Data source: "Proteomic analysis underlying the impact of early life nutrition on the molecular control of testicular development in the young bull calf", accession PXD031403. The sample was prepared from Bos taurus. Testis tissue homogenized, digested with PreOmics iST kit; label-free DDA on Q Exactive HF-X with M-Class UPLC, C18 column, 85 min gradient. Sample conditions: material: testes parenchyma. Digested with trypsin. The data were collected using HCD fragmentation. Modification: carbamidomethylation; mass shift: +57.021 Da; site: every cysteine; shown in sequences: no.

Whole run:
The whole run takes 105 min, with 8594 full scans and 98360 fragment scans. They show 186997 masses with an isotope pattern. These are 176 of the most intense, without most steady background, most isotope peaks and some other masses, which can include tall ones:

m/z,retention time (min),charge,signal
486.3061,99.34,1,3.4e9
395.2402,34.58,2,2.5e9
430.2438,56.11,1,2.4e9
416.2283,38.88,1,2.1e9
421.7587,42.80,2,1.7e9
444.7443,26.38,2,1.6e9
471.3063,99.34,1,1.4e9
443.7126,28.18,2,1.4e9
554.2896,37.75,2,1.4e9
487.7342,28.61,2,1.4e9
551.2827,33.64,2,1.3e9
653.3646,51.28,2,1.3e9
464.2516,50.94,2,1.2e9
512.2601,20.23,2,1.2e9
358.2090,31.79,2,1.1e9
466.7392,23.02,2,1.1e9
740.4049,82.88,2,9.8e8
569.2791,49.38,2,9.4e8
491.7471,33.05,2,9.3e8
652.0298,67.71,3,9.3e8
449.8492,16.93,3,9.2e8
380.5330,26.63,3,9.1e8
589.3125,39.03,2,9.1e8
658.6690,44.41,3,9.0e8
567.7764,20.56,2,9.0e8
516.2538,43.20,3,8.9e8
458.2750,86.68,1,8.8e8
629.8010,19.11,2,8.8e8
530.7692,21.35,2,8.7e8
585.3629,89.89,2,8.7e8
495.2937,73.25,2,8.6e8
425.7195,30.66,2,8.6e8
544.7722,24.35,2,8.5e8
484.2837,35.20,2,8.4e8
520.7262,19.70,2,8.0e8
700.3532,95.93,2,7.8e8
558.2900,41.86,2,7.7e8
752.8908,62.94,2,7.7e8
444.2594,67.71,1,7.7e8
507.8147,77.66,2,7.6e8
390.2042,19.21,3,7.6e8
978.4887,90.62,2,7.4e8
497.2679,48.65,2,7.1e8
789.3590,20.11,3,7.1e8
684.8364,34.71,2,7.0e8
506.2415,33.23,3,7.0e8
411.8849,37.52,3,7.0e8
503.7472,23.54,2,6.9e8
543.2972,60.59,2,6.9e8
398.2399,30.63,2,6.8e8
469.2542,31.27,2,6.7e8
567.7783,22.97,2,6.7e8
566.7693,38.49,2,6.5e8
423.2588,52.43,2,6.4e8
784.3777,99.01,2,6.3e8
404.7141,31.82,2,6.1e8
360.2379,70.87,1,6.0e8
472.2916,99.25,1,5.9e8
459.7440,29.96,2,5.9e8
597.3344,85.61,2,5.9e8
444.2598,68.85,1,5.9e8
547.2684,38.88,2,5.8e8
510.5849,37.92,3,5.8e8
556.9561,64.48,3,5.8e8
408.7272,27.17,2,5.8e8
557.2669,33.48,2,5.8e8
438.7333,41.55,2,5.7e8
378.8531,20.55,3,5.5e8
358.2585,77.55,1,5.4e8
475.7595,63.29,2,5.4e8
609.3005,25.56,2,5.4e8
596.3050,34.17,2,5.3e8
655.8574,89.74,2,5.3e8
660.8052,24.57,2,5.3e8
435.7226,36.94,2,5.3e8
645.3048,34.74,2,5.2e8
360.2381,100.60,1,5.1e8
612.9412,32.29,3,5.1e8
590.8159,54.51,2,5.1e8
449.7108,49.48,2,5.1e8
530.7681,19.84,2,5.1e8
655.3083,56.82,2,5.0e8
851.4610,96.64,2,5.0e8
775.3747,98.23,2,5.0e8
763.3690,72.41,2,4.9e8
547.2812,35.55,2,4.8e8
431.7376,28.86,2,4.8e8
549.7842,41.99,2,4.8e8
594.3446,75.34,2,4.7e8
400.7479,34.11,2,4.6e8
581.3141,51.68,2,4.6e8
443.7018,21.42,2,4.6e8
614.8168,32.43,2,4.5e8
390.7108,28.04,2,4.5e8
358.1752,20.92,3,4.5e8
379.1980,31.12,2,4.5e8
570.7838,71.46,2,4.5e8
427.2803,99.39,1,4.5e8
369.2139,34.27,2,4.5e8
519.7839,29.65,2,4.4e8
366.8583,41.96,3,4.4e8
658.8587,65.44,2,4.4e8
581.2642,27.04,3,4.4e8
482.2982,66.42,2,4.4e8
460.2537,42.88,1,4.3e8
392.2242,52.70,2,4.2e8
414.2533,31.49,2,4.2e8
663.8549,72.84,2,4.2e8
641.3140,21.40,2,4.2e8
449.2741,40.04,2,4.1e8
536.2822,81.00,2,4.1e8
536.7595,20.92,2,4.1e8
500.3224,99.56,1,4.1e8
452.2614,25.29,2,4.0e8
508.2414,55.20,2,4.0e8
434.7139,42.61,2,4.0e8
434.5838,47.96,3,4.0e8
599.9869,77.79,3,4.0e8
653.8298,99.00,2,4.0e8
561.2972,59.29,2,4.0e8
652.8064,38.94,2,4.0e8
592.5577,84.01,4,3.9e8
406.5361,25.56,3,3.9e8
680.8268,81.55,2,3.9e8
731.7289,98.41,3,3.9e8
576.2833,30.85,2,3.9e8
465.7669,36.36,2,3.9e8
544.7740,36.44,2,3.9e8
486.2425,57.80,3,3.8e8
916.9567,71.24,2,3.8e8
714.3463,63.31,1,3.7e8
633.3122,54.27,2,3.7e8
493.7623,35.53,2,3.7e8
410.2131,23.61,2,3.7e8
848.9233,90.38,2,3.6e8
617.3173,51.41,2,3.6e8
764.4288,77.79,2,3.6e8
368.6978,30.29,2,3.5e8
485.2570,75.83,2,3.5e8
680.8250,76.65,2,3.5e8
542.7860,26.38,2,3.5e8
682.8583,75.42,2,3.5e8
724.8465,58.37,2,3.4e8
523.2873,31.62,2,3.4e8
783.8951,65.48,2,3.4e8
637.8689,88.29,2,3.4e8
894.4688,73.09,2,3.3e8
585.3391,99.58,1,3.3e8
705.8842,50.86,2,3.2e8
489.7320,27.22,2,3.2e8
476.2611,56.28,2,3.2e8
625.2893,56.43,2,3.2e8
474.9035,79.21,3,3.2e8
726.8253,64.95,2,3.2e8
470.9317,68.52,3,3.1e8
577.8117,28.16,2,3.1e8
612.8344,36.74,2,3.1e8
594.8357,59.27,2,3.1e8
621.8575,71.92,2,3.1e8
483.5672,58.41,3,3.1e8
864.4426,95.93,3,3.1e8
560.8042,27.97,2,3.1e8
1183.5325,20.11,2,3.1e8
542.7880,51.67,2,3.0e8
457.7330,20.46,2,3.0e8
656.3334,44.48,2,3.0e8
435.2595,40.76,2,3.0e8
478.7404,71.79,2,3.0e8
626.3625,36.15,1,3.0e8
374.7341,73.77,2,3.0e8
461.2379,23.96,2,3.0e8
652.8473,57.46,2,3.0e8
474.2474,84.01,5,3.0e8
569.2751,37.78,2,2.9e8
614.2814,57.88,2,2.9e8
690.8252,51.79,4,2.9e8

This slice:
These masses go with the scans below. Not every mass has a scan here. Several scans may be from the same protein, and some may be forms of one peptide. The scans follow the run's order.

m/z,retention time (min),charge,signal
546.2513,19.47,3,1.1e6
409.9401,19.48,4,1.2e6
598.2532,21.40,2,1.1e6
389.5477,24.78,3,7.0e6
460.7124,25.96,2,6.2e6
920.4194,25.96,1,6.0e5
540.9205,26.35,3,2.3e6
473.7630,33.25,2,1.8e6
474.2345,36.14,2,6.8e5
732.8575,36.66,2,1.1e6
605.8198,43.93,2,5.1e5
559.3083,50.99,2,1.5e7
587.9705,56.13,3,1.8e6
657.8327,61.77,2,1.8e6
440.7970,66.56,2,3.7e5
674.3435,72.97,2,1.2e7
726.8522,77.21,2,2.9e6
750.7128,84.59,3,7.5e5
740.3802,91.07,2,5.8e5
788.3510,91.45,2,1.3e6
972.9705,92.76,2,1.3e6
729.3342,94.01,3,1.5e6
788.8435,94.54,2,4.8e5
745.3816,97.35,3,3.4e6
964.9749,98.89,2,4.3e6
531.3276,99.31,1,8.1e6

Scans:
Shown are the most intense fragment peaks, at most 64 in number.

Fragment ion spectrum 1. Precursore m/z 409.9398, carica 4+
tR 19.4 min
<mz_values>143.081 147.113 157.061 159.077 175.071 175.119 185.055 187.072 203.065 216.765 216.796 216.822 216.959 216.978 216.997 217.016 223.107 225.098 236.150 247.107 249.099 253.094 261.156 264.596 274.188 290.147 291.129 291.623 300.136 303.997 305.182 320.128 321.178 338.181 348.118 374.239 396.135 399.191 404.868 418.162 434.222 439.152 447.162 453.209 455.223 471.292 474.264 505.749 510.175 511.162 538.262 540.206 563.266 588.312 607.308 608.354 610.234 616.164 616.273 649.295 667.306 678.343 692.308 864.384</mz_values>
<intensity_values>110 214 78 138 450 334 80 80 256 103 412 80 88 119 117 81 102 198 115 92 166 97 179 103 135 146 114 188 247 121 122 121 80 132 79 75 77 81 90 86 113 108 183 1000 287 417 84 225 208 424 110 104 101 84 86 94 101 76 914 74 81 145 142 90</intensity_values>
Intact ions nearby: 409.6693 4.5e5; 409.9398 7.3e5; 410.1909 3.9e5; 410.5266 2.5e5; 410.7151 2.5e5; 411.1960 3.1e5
Match: QHM[Oxidation]DVTGEDHPLNK
P(correct): 0.99
Lower-ranked matches: none in contention
From: Aminopeptidase B (AP-B, A2T1U6)
Assigned peaks:
y1: 147.11
y4(2+): 236.15
b2-NH3: 249.10
y2: 261.16
b4(2+): 264.60
y3: 374.24
b3-NH3: 396.14
y8(2+): 455.22
y4: 471.29
y9(2+): 505.75
b4-H2O: 510.18
b4-NH3: 511.16
y5: 608.35
b5-NH3: 610.23

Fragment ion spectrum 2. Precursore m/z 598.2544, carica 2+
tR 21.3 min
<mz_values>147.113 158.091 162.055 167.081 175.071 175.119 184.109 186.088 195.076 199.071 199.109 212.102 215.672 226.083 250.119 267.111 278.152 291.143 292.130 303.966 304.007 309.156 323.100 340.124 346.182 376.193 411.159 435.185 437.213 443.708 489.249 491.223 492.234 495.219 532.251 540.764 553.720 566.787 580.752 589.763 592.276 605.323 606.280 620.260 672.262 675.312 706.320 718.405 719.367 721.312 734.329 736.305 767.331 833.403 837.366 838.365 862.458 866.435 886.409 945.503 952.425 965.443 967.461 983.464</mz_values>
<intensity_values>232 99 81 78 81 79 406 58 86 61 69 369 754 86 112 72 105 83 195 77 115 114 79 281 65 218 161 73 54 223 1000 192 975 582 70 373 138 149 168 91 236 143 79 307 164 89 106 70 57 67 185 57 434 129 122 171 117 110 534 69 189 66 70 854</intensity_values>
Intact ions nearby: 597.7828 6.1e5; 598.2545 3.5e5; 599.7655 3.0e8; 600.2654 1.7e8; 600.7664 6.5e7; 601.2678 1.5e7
Match: ENNAFEDGGSR
P(correct): 0.99
Lower-ranked matches: none in contention
From: Optineurin (OPTN, Q3ZC32)
Assigned peaks:
y1-NH3: 158.09
y1: 175.12
b2-H2O: 226.08
b3-H2O: 340.12
y4: 376.19
b4-H2O: 411.16
y5: 491.22
y6: 620.26
y7: 767.33
y8: 838.37
y9: 952.43
Probable co-eluting peptide: NPPPNADPNMK/2 at m/z 597.78, with y1 147.11, b2 212.10, y2 278.15, b3 309.16, y4 489.25, y6 675.31, y8 886.41, y9 983.46

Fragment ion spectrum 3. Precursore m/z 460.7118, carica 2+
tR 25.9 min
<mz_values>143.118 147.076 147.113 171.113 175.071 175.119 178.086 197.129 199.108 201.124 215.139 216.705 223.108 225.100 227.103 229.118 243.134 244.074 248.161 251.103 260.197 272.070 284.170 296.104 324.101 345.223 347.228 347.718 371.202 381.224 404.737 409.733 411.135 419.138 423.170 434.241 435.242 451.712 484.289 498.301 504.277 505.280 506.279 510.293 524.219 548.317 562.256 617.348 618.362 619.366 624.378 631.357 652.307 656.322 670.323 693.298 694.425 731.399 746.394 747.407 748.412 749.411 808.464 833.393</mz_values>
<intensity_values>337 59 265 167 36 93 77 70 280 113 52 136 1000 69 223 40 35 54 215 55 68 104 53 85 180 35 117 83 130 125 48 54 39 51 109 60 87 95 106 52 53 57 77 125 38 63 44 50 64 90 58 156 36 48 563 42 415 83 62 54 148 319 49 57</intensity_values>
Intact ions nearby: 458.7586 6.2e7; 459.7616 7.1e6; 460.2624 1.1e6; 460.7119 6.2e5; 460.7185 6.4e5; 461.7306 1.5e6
Match: SYCYVTK
P(correct): 0.99
Lower-ranked matches: none in contention
From: Isopentenyl-diphosphate Delta-isomerase 1 (IDI1, Q1LZ95)
Assigned peaks:
y1: 147.11
a2: 223.11
y2: 248.16
b2: 251.10
y3: 347.23
b3: 411.14
internal CYV: 423.17
prec-H2O(2+): 451.71
y4: 510.29
internal CYVT: 524.22
y5-H2O: 652.31
y5: 670.32
y6: 833.39

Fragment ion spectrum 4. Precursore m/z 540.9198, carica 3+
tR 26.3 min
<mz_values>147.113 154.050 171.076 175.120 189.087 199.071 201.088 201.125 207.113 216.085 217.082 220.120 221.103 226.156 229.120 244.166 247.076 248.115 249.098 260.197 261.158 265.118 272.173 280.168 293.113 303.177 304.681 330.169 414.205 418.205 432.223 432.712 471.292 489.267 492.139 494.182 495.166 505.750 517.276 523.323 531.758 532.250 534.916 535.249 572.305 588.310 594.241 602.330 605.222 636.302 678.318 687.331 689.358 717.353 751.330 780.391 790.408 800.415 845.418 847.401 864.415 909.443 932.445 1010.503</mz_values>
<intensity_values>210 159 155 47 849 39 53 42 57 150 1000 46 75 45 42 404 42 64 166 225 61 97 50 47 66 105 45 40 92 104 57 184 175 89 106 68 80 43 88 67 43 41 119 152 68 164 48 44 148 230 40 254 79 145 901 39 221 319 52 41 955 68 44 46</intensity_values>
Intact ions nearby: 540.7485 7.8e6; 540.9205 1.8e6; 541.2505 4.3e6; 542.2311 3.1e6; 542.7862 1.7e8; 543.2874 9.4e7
Relative to scan 1, this peptide measures about 15.99 Da lighter. The peaks in common include scan 1's y1, y2, y4 and y9(2+).
Match: QHMDVTGEDHPLNK
P(correct): 0.99
Lower-ranked matches: none in contention
From: Aminopeptidase B (AP-B, A2T1U6)
Assigned peaks:
y1: 147.11
b2-H2O: 248.12
b2-NH3: 249.10
y2: 261.16
y5(2+): 304.68
y7-NH3(2+): 418.21
y4: 471.29
b4-H2O: 494.18
b4-NH3: 495.17
y9(2+): 505.75
prec-H2O(3+): 534.92
prec-NH3(3+): 535.25
b5-NH3: 594.24
y12(2+): 678.32
b7-H2O: 751.33
y8: 909.44
y9: 1010.50
Probable co-eluting peptide: SEIDM[Oxidation]NDIK/2 at m/z 540.75, with b2 217.08, y2 260.20, b3 330.17, y4 489.27, y5 636.30, y7 864.42

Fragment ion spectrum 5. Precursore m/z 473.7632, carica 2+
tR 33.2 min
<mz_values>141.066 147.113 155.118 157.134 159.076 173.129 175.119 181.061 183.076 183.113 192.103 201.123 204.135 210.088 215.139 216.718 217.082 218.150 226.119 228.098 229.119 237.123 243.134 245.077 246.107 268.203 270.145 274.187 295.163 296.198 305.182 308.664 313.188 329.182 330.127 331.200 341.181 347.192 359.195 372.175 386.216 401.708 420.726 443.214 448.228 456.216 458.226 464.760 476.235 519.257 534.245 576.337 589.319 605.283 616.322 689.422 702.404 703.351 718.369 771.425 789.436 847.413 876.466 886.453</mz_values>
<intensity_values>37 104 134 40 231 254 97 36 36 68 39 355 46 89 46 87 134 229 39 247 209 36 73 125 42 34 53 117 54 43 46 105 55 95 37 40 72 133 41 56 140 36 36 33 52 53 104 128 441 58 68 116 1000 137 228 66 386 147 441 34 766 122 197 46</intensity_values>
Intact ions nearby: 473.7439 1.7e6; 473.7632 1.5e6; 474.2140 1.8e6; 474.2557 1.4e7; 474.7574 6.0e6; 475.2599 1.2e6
Match: QELGTLTGK
P(correct): 0.90
Lower-ranked matches: none in contention
From: Optineurin (OPTN, Q3ZC32)
Assigned peaks:
y1: 147.11
y4-NH3(2+): 201.12
y2: 204.14
y3: 305.18
prec-H2O(2+): 464.76
y6: 576.34
y7: 689.42
Probable co-eluting peptide: ASSLIEEAK/2 at m/z 474.26, with b2 159.08, y2 218.15, b3 246.11, y3 347.19, b4 359.20, y4 476.24, y5 589.32, y6 702.40, y7 789.44, y8 876.47

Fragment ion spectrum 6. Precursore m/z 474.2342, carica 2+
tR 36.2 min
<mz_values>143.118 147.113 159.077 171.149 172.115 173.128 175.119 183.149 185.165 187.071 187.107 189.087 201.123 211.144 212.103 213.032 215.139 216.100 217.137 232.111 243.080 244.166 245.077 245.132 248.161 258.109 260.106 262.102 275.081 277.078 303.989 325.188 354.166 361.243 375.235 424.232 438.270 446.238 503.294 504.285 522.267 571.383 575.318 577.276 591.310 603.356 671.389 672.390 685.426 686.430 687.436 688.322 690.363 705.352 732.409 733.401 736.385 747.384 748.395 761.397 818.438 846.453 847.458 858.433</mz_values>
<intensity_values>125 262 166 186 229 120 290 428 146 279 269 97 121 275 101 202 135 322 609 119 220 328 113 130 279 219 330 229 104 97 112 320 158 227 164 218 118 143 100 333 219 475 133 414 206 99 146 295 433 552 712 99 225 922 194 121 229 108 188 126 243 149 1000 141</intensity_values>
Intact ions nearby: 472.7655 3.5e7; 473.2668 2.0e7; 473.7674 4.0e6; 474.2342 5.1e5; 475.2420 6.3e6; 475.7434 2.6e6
Match: DAALMEAAR
P(correct): 0.90
Lower-ranked matches: none in contention
From: Mitochondrial disaggregase (CLPB, Q5E9N5)
Assigned peaks:
a2: 159.08
y1: 175.12
b2: 187.07
b3: 258.11
y4: 446.24
y5: 577.28
y6: 690.36
y7: 761.40

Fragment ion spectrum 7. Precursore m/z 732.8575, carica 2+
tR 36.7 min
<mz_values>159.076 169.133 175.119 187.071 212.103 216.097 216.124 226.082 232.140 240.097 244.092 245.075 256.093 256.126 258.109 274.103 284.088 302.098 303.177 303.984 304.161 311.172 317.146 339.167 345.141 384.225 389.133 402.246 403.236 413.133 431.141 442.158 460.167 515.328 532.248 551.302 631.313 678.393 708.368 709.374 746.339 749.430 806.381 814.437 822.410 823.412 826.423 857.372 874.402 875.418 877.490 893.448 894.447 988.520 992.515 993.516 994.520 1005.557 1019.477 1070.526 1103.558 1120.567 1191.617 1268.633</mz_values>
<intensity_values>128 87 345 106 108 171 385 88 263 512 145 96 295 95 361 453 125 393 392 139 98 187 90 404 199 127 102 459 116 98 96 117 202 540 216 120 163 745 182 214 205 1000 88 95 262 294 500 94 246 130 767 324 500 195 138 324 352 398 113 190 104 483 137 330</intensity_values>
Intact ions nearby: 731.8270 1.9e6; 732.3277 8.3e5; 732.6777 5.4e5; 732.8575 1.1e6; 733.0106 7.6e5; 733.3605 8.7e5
Match: ASDADQQAYLVQR
P(correct): 0.99
Lower-ranked matches: none in contention
From: Optineurin (OPTN, Q3ZC32)
Assigned peaks:
b2: 159.08
y1: 175.12
internal DA: 187.07
internal DQ-CO: 216.10
internal DQ: 244.09
b3-H2O: 256.09
b3: 274.10
internal DAD: 302.10
y2: 303.18
a4: 317.15
b4: 345.14
internal SDAD: 389.13
y3: 402.25
b5-H2O: 442.16
b5: 460.17
y4: 515.33
y5: 678.39
y6: 749.43
y7: 877.49
y8-NH3: 988.52
y8: 1005.56
y9-NH3: 1103.56
y9: 1120.57
y10: 1191.62

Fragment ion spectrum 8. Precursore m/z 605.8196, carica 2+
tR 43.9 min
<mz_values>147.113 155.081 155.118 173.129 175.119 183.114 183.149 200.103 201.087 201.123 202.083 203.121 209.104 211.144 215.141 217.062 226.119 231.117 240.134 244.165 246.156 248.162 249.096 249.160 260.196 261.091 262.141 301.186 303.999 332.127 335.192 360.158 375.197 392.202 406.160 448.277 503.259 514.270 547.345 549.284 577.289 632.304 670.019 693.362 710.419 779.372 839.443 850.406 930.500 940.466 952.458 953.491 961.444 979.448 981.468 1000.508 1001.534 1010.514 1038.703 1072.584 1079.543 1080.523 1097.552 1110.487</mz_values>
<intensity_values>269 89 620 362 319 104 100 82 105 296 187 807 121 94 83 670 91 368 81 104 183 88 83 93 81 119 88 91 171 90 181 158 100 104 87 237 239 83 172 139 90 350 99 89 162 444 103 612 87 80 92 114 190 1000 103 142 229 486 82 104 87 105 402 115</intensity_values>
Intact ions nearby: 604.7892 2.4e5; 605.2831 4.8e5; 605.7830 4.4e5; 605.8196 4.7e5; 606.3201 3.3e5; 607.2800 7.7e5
Match: LSGNEYVLSTK
P(correct): 0.99
Lower-ranked matches: none in contention
From: Phosphodiesterase (PDE8A, A0A3Q1M3R2)
Assigned peaks:
y1: 147.11
a2: 173.13
b2-H2O: 183.11
b2: 201.12
b3-H2O: 240.13
y2: 248.16
y3: 335.19
y4: 448.28
y5: 547.35
y10(2+): 549.28
y6: 710.42
y7: 839.44
y8: 953.49
y9: 1010.51
y10-H2O: 1079.54
y10-NH3: 1080.52
y10: 1097.55
Probable co-eluting peptide: VMEAFEQAER/2 at m/z 605.28, with y1 175.12, b2 231.12, b3 360.16, y3 375.20, y4 503.26, y5 632.30, y6 779.37, y7 850.41, y8 979.45, y9 1110.49

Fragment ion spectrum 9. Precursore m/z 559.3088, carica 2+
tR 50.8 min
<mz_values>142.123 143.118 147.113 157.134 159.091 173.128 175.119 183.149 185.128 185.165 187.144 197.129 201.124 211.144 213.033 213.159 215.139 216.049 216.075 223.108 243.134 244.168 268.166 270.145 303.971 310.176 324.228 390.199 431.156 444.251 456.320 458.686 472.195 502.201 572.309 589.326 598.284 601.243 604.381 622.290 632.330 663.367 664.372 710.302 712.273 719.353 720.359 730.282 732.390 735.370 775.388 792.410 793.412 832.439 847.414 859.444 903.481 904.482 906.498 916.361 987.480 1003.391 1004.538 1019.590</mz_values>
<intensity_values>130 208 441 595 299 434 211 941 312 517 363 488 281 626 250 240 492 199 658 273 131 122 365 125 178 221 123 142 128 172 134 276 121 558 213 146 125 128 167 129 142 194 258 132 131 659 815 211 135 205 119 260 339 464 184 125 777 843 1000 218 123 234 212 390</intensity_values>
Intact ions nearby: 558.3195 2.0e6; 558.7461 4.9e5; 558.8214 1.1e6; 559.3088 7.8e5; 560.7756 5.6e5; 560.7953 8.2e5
Match: LTALSLENEK
P(correct): 0.99
Lower-ranked matches: none in contention
From: Optineurin (OPTN, Q3ZC32)
Assigned peaks:
y1: 147.11
a2: 187.14
b2-H2O: 197.13
b2: 215.14
b3-H2O: 268.17
y3: 390.20
y5: 632.33
y6: 719.35
y7: 832.44
y8: 903.48
y8 iso1: 904.48
y9: 1004.54

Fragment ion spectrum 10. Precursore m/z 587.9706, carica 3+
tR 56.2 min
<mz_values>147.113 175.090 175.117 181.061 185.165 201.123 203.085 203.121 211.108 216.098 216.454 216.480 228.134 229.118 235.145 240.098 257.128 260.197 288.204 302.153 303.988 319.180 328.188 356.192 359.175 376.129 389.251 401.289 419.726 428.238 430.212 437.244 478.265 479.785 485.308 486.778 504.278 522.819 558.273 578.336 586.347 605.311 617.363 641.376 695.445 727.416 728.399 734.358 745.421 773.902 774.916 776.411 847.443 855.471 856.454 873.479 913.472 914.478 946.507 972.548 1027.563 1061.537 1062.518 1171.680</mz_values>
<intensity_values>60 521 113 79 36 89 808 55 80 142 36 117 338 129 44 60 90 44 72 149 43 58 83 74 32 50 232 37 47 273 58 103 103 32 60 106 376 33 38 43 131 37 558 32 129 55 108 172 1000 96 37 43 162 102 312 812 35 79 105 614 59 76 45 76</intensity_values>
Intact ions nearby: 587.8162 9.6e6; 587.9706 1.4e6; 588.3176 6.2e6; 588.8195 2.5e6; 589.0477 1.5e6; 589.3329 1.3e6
Match: SQCSQPELHPLPQLK
P(correct): 0.90
Lower-ranked matches: none in contention
From: Serine/threonine-protein phosphatase 2A 56 kDa regulatory subunit (PPP2R5A, A2VDZ0)
Assigned peaks:
y1: 147.11
b2: 216.10
y2: 260.20
b3: 376.13
y4: 485.31
y10(2+): 586.35
y6: 695.45
y13(2+): 773.90
y10: 1171.68
Probable co-eluting peptide: LDVIEETVEK/2 at m/z 587.81, with b2 229.12, b3 328.19, y5 605.31, y6 734.36, y7 847.44, y8 946.51, y9 1061.54

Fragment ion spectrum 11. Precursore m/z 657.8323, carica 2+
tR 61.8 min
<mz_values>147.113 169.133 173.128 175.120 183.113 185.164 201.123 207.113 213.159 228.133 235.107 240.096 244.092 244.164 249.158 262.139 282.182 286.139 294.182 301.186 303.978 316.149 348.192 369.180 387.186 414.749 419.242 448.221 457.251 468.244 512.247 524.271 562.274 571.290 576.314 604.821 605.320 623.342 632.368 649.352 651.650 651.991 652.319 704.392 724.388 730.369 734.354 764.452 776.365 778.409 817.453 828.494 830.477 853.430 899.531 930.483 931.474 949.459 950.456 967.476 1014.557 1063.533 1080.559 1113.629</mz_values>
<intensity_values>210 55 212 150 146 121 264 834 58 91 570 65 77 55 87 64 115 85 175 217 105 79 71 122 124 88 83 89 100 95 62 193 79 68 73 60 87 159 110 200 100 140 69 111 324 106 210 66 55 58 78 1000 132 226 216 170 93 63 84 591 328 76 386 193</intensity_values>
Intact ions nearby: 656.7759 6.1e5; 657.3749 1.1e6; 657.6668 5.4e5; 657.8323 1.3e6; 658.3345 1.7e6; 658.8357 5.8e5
Match: AYLNETVTEFK
P(correct): 0.99
Lower-ranked matches: none in contention
From: Ubiquitin carboxyl-terminal hydrolase 47 (USP47, A0A3Q1NK97)
Assigned peaks:
y1: 147.11
a2: 207.11
b2: 235.11
y2: 294.18
b3: 348.19
y4: 524.27
y5: 623.34
y6: 724.39
y7: 853.43
y8-H2O: 949.46
y8-NH3: 950.46
y8: 967.48
y9-NH3: 1063.53
y9: 1080.56

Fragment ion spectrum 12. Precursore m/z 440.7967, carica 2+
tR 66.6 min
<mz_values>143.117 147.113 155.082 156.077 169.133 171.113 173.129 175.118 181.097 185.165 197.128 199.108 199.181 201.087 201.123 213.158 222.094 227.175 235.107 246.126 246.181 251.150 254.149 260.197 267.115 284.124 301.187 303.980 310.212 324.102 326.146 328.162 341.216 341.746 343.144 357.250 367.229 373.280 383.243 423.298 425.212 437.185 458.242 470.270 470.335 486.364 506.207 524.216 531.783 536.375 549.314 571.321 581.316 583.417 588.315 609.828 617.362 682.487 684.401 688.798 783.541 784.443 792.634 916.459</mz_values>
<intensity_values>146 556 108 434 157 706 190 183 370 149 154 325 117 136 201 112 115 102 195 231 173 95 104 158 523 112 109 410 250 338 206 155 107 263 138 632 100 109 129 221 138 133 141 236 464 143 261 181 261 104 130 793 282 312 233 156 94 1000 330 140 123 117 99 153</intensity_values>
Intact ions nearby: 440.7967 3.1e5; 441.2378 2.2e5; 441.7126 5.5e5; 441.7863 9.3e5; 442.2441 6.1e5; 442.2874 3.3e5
Match: TPPVLILK
P(correct): 0.75
Lower-ranked matches: another sequence or form 0.25
From: Sal-like protein 4 (SALL4, A0AAA9S6K0), if the peptide is right
Assigned peaks:
y1: 147.11
a2: 171.11
b2-H2O: 181.10
b2: 199.11
y2: 260.20
internal PVL: 310.21
y6(2+): 341.75
y3: 373.28
internal PVLI: 423.30
y4: 486.36
y6: 682.49
Probable co-eluting peptide: YCLSILTSHVK/3 at m/z 440.90, with y2 246.18, b2 324.10, y3 383.24, b3 437.19, y4 470.27, b4 524.22, y5 571.32, y6 684.40

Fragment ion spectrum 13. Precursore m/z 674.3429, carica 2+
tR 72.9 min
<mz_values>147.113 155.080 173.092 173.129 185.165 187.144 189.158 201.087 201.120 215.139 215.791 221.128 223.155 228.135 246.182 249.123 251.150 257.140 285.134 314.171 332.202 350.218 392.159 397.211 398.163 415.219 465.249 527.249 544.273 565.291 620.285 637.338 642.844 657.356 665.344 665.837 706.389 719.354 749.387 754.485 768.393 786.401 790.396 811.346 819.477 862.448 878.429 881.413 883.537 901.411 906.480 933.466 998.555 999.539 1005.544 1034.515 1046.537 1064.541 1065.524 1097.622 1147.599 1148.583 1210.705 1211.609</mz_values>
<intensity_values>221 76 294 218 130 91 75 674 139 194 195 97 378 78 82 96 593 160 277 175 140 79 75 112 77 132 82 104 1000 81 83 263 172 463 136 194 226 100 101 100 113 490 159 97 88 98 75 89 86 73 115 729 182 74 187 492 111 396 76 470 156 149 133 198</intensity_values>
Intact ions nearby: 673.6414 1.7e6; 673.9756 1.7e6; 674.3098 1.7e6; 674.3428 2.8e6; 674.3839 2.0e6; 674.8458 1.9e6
Match: AELTFELPDNAK
P(correct): 0.99
Lower-ranked matches: none in contention
From: Transmembrane emp24 protein transport domain containing 3 (TMED3, A2VDW4)
Assigned peaks:
y1: 147.11
a2: 173.09
internal LT-CO: 187.14
b2: 201.09
y2-NH3: 201.12
internal LT: 215.14
internal TF-CO: 221.13
internal TF: 249.12
b3: 314.17
b4-H2O: 397.21
b4: 415.22
y5-NH3: 527.25
y5: 544.27
y6: 657.36
prec-H2O(2+): 665.34
y7-H2O: 768.39
y7: 786.40
y8: 933.47
y9: 1034.52
y10: 1147.60

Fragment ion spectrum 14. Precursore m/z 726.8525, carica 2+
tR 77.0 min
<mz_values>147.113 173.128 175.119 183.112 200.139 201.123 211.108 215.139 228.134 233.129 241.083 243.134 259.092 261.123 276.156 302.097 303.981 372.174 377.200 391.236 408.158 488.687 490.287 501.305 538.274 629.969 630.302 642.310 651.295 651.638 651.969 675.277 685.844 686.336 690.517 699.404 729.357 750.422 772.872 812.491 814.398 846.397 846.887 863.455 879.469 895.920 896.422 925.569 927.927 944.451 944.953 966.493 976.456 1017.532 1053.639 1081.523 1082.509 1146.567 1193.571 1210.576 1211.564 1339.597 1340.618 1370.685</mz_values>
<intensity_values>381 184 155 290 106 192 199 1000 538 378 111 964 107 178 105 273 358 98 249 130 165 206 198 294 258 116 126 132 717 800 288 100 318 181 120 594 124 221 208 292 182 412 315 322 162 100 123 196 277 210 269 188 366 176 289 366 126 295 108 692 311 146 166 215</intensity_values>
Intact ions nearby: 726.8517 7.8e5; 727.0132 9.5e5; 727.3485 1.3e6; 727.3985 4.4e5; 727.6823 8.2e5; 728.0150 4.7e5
Match: IEEDSEVLM[Oxidation]MIK
P(correct): 0.95
Lower-ranked matches: none in contention
From: Protein CutA (CUTA, P69678)
Assigned peaks:
y1: 147.11
a2: 215.14
b2: 243.13
b3: 372.17
y3: 391.24
y4: 538.27
y6: 750.42
y7: 879.47
y8: 966.49
y9-CH4SO: 1017.53
y9: 1081.52
y10-CH4SO: 1146.57
y10: 1210.58
y11: 1339.60
Probable co-eluting peptide: GEDVGALLPTPGLSK/2 at m/z 727.40, with b3 302.10, y5 501.31, b7 642.31, y7 699.40, y9 925.57

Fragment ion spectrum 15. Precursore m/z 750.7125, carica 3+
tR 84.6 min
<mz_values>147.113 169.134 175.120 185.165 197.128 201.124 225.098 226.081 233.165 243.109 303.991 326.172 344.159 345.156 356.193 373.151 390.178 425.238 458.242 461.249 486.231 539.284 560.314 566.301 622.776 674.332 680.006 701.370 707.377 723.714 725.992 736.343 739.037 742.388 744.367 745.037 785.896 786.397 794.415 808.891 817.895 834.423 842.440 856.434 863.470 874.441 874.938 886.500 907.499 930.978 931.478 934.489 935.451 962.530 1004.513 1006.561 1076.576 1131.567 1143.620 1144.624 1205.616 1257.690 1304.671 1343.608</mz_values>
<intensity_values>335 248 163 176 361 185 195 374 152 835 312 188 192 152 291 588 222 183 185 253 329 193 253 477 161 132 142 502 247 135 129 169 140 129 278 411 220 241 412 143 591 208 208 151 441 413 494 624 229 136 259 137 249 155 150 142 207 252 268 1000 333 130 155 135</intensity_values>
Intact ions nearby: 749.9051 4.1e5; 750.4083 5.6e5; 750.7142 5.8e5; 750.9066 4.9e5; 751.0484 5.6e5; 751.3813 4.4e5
Match: QNFLLFDM[Oxidation]TTHPLTNNSIK
P(correct): 0.90
Lower-ranked matches: none in contention
From: Golgi phosphoprotein 3 (GOLPH3, Q1RMW9)
Assigned peaks:
y1: 147.11
b2-H2O: 225.10
b2-NH3: 226.08
b2: 243.11
b3-NH3: 373.15
b3: 390.18
b4-NH3: 486.23
y13(2+): 744.37
prec-NH3(3+): 745.04
y14-CH4SO(2+): 785.90
y14-CH4SO(2+) iso1: 786.40
y14-H2O(2+): 808.89
y14(2+): 817.90
y15-CH4SO(2+): 842.44
y15(2+): 874.44
y15(2+) iso1: 874.94
y8: 886.50
y16(2+): 930.98
y16(2+) iso1: 931.48
y17(2+): 1004.51
Probable co-eluting peptide: VPVENVLGEVGGGFK/2 at m/z 750.91, with b2 197.13, b4 425.24, b5 539.28, y10 962.53, y11 1076.58, y12 1205.62

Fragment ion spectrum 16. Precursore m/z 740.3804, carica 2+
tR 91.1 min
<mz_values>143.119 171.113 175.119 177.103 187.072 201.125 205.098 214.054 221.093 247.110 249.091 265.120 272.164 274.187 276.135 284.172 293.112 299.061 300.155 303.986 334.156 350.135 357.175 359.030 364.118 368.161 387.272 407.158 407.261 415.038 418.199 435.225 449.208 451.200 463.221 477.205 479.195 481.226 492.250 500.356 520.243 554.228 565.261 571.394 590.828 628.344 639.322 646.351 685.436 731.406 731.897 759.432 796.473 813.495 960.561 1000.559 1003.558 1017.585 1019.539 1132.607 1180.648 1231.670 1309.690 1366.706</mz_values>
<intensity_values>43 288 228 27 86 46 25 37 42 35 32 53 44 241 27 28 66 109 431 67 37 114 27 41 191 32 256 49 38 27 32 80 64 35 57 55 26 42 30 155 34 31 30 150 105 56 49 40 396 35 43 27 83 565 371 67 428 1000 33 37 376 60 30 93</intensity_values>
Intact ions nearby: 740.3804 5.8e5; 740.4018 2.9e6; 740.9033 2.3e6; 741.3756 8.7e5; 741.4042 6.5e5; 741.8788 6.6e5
Match: TM[Oxidation]DLPFLEASALR
P(correct): 0.99
Lower-ranked matches: none in contention
From: 1-phosphatidylinositol 4,5-bisphosphate phosphodiesterase gamma-1 (PLCG1, P08487)
Assigned peaks:
y1: 175.12
a2: 221.09
b2: 249.09
b3: 364.12
a4: 449.21
b4: 477.21
y6-H2O: 628.34
y6: 646.35
y7: 759.43
y9: 1003.56
y11: 1231.67
Probable co-eluting peptide: LGEYGFQNALIVR/2 at m/z 740.40, with b2 171.11, y2 274.19, b3 300.16, y3 387.27, b4 463.22, y4 500.36, b5 520.24, y5 571.39, y6 685.44, y7 813.50, y8 960.56, y9 1017.59, y10 1180.65, y11 1309.69, y12 1366.71

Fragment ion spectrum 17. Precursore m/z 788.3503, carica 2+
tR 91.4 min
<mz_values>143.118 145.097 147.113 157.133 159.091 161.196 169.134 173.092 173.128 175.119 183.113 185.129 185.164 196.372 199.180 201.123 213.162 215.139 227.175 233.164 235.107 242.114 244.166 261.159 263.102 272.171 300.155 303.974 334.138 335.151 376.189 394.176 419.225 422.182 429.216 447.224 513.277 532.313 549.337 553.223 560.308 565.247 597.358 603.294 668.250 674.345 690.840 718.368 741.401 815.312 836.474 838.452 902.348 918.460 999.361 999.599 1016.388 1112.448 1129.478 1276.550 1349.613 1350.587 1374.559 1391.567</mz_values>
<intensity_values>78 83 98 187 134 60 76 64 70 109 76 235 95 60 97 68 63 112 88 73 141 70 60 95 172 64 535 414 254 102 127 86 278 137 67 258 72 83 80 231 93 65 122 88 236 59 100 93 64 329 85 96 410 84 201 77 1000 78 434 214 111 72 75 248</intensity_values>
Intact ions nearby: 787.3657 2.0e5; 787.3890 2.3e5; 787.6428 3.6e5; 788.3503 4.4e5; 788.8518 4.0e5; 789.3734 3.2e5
Match: IADFLNSFDMSCR
P(correct): 0.99
Lower-ranked matches: none in contention
From: Protein BRICK1 (BRK1, A8YXX8)
Assigned peaks:
a2: 157.13
y1: 175.12
b2: 185.13
internal FL-CO: 233.16
internal SF: 235.11
internal FL: 261.16
internal DF: 263.10
b3: 300.16
internal ADF: 334.14
y2: 335.15
internal DFL: 376.19
y3: 422.18
b4-H2O: 429.22
b4: 447.22
a5: 532.31
y4: 553.22
b5: 560.31
y9(2+): 565.25
y5: 668.25
b6: 674.35
y6: 815.31
y7: 902.35
y8-NH3: 999.36
y8: 1016.39
y9-NH3: 1112.45
y9: 1129.48
y10: 1276.55
y11-NH3: 1374.56
y11: 1391.57

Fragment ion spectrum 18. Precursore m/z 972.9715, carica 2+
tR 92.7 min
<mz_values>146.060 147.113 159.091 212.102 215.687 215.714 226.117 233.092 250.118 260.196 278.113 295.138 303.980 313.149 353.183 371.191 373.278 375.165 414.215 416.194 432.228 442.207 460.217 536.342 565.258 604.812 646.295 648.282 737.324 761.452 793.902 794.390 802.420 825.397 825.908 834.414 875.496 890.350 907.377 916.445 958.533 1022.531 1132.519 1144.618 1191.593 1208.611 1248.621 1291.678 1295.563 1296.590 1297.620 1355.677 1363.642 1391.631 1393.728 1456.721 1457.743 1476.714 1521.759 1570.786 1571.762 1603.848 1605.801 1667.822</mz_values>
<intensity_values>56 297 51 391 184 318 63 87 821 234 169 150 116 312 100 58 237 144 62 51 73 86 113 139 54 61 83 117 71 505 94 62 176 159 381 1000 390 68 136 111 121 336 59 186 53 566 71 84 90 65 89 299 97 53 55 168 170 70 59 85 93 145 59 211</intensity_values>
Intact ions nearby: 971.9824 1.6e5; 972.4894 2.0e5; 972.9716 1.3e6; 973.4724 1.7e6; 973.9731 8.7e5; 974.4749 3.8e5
Match: NYPNTFWM[Oxidation]NPQYLIK
P(correct): 0.99
Lower-ranked matches: none in contention
From: Calpain-2 catalytic subunit (CAPN2, Q27971)
Assigned peaks:
y1: 147.11
Imm-W: 159.09
internal PN: 212.10
internal PQ: 226.12
a2: 250.12
y2: 260.20
b2: 278.11
internal PNT-H2O: 295.14
internal PNT: 313.15
y3: 373.28
b3: 375.17
internal PNTF: 460.22
y4: 536.34
y9(2+): 604.81
internal PNTFW: 646.30
b6: 737.32
y6: 761.45
y13-CH4SO(2+): 802.42
y13-NH3(2+): 825.91
y13(2+): 834.41
y7: 875.50
y8-CH4SO: 958.53
y8: 1022.53
y9-CH4SO: 1144.62
y9-NH3: 1191.59
y9: 1208.61
y10-CH4SO: 1291.68
y10: 1355.68
y11: 1456.72
y13: 1667.82

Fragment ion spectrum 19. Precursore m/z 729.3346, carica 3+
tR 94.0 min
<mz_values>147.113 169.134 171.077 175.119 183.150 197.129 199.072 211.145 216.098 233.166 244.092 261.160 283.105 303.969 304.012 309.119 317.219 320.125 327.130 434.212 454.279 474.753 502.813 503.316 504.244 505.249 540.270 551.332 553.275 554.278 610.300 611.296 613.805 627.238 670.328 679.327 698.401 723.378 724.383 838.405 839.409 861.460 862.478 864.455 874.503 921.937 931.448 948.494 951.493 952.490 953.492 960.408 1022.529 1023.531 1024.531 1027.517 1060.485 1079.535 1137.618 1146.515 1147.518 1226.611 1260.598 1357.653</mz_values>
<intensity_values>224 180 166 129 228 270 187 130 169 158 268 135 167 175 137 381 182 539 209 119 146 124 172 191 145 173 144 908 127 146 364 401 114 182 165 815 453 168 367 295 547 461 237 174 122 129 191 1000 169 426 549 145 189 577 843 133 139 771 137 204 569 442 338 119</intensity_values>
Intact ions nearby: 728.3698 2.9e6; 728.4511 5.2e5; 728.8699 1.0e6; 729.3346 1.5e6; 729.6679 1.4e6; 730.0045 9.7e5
Match: ESQGNESDLFMSYFPHGLK
P(correct): 0.99
Lower-ranked matches: none in contention
From: Macrophage-capping protein (CAPG, Q865V6)
Assigned peaks:
y1: 147.11
b2-H2O: 199.07
y3: 317.22
b3-H2O: 327.13
y4: 454.28
y8(2+): 474.75
y9(2+): 540.27
y5: 551.33
y10(2+): 613.81
b6-H2O: 627.24
y6: 698.40
y7: 861.46
y8: 948.49
y9: 1079.54
y10: 1226.61
Probable co-eluting peptide: GDFIALDLGGSSFR/2 at m/z 727.87, with y1 175.12, b3 320.13, b5 504.24, y5 553.28, y7 723.38, y8 838.41, y9 951.49, y10 1022.53

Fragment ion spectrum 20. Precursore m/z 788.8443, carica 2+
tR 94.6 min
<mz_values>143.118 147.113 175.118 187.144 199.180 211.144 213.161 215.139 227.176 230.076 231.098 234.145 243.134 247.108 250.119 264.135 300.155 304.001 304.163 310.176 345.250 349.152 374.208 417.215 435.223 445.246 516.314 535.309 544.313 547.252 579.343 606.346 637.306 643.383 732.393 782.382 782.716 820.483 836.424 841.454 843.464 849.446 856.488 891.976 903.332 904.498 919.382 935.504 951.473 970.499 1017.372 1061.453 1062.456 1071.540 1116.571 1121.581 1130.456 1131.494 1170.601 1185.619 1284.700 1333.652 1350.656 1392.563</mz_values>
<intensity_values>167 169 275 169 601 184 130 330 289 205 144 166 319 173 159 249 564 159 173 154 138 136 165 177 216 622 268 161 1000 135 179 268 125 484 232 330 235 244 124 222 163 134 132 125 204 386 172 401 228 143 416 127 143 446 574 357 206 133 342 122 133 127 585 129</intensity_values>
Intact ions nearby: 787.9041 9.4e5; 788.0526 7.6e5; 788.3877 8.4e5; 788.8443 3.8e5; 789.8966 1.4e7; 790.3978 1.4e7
Match: IADFLN[Deamidated]SFDMSCR
P(correct): 0.35
Lower-ranked matches: another sequence or form 0.65
From: Protein BRICK1 (BRK1, A8YXX8), if the peptide is right
Assigned peaks:
y1: 175.12
b3: 300.16
y8: 1017.37
y9: 1130.46
y11: 1392.56

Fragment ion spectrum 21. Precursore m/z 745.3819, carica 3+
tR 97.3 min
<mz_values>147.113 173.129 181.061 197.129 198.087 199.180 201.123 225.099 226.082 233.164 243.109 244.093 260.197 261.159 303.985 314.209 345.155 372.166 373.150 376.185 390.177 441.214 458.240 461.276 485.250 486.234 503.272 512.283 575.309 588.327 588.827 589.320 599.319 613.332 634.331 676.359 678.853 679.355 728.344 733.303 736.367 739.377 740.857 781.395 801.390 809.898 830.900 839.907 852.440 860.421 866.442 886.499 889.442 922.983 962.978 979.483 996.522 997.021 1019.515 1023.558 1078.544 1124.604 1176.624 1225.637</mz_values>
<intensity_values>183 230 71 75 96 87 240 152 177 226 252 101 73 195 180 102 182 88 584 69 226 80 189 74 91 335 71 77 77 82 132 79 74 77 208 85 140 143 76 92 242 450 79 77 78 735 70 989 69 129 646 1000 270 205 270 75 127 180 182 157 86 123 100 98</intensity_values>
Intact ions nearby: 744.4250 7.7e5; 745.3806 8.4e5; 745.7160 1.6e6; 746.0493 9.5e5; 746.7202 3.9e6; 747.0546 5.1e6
Against scan 15, the neutral mass is about 15.99 Da lighter. The peaks in common include that scan's b2, b3, y1 and y8. Moved by the same mass, divided by the ion's charge: scan 15's y13(2+) to 736.37, y14(2+) to 809.90, y15(2+) to 866.44, y16(2+) to 922.98, y17(2+) to 996.52.
Match: QNFLLFDMTTHPLTNNSIK
P(correct): 0.99
Lower-ranked matches: none in contention
From: Golgi phosphoprotein 3 (GOLPH3, Q1RMW9)
Assigned peaks:
y1: 147.11
internal SI-CO: 173.13
internal SI: 201.12
b2-H2O: 225.10
b2-NH3: 226.08
internal FL-CO: 233.16
b2: 243.11
y2: 260.20
internal FL: 261.16
b3-H2O: 372.17
b3-NH3: 373.15
internal LFD: 376.19
b3: 390.18
y4: 461.28
b4-H2O: 485.25
b4-NH3: 486.23
y9-H2O(2+): 503.27
y9(2+): 512.28
y5: 575.31
b5-NH3: 599.32
y11(2+): 613.33
y6: 676.36
y12(2+): 678.85
y12(2+) iso1: 679.36
y13(2+): 736.37
prec-H2O(3+): 739.38
y14-NH3(2+): 801.39
y14(2+): 809.90
b7-H2O: 860.42
y15(2+): 866.44
y8: 886.50
y16(2+): 922.98
y17(2+): 996.52
y17(2+) iso1: 997.02
y9: 1023.56
y10: 1124.60

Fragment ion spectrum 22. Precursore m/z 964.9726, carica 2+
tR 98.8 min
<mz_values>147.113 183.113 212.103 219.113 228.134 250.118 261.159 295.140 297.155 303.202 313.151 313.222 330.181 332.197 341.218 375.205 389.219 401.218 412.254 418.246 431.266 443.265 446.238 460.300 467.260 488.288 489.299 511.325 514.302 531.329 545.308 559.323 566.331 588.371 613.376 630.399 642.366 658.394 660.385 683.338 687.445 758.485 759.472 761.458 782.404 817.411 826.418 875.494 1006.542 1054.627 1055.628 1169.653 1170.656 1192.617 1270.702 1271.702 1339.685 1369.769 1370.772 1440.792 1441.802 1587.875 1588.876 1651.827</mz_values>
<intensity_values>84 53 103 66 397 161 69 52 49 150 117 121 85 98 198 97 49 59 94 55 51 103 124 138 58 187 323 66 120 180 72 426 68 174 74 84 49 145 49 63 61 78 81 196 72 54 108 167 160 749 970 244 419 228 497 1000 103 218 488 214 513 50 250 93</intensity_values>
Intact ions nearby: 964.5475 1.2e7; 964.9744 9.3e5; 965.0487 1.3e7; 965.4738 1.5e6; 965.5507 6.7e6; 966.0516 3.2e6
Relative to scan 18, this peptide measures about 16.00 Da lighter. The peaks in common include scan 18's y1, y6 and y7. Shifted by that mass, divided by the ion's charge: that scan's y8 to 1006.54, y9 to 1192.62, y10 to 1339.69, y13 to 1651.83, y13(2+) to 826.42.
Match: NYPNTFWMNPQYLIK
P(correct): 0.90
Lower-ranked matches: none in contention
From: Calpain-2 catalytic subunit (CAPN2, Q27971)
Assigned peaks:
y1: 147.11
a2: 250.12
y6: 761.46
y13-H2O(2+): 817.41
y13(2+): 826.42
y7: 875.49
y8: 1006.54
y9: 1192.62
y10: 1339.69
y13: 1651.83
Probable co-eluting peptide: AGVLFAVTDPAQAVVSVGVK/2 at m/z 964.55, with b3 228.13, y3 303.20, b4 341.22, b5 488.29, y5 489.30, b6 559.32, y6 588.37, b7 658.39, y11 1054.63, y12 1169.65, y13 1270.70, y14 1369.77, y16 1587.88

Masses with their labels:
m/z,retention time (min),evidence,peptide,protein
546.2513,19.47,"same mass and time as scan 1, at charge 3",QHM[Oxidation]DVTGEDHPLNK,AP-B
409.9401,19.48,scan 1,QHM[Oxidation]DVTGEDHPLNK,AP-B
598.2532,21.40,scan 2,ENNAFEDGGSR,OPTN
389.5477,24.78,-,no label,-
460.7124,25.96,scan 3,SYCYVTK,IDI1
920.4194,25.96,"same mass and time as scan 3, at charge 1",SYCYVTK,IDI1
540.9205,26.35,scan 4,QHMDVTGEDHPLNK,AP-B
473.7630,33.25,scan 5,QELGTLTGK,OPTN
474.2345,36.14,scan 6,DAALMEAAR,CLPB
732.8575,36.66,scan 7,ASDADQQAYLVQR,OPTN
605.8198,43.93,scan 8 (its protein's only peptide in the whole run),LSGNEYVLSTK,PDE8A (rests on one peptide)
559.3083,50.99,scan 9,LTALSLENEK,OPTN
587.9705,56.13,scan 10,SQCSQPELHPLPQLK,PPP2R5A
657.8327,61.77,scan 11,AYLNETVTEFK,USP47
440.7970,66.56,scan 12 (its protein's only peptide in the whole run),TPPVLILK (uncertain),"SALL4, if the peptide is right (rests on one peptide)"
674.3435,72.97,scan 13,AELTFELPDNAK,TMED3
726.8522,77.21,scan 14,IEEDSEVLM[Oxidation]MIK,CUTA
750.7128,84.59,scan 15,QNFLLFDM[Oxidation]TTHPLTNNSIK,GOLPH3
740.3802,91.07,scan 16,TM[Oxidation]DLPFLEASALR,PLCG1
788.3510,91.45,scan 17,IADFLNSFDMSCR,BRK1
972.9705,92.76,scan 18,NYPNTFWM[Oxidation]NPQYLIK,CAPN2
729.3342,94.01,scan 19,ESQGNESDLFMSYFPHGLK,CAPG
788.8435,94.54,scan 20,IADFLN[Deamidated]SFDMSCR (only a guess),"BRK1, if the peptide is right"
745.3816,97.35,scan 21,QNFLLFDMTTHPLTNNSIK,GOLPH3
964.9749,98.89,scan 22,NYPNTFWMNPQYLIK,CAPN2
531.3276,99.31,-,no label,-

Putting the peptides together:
- Scans 2, 5, 7 and 9: 4 peptides of Optineurin (OPTN, Q3ZC32). These scans cover residues 97-106, 109-117, 496-506 and 520-532 of its 573 residues.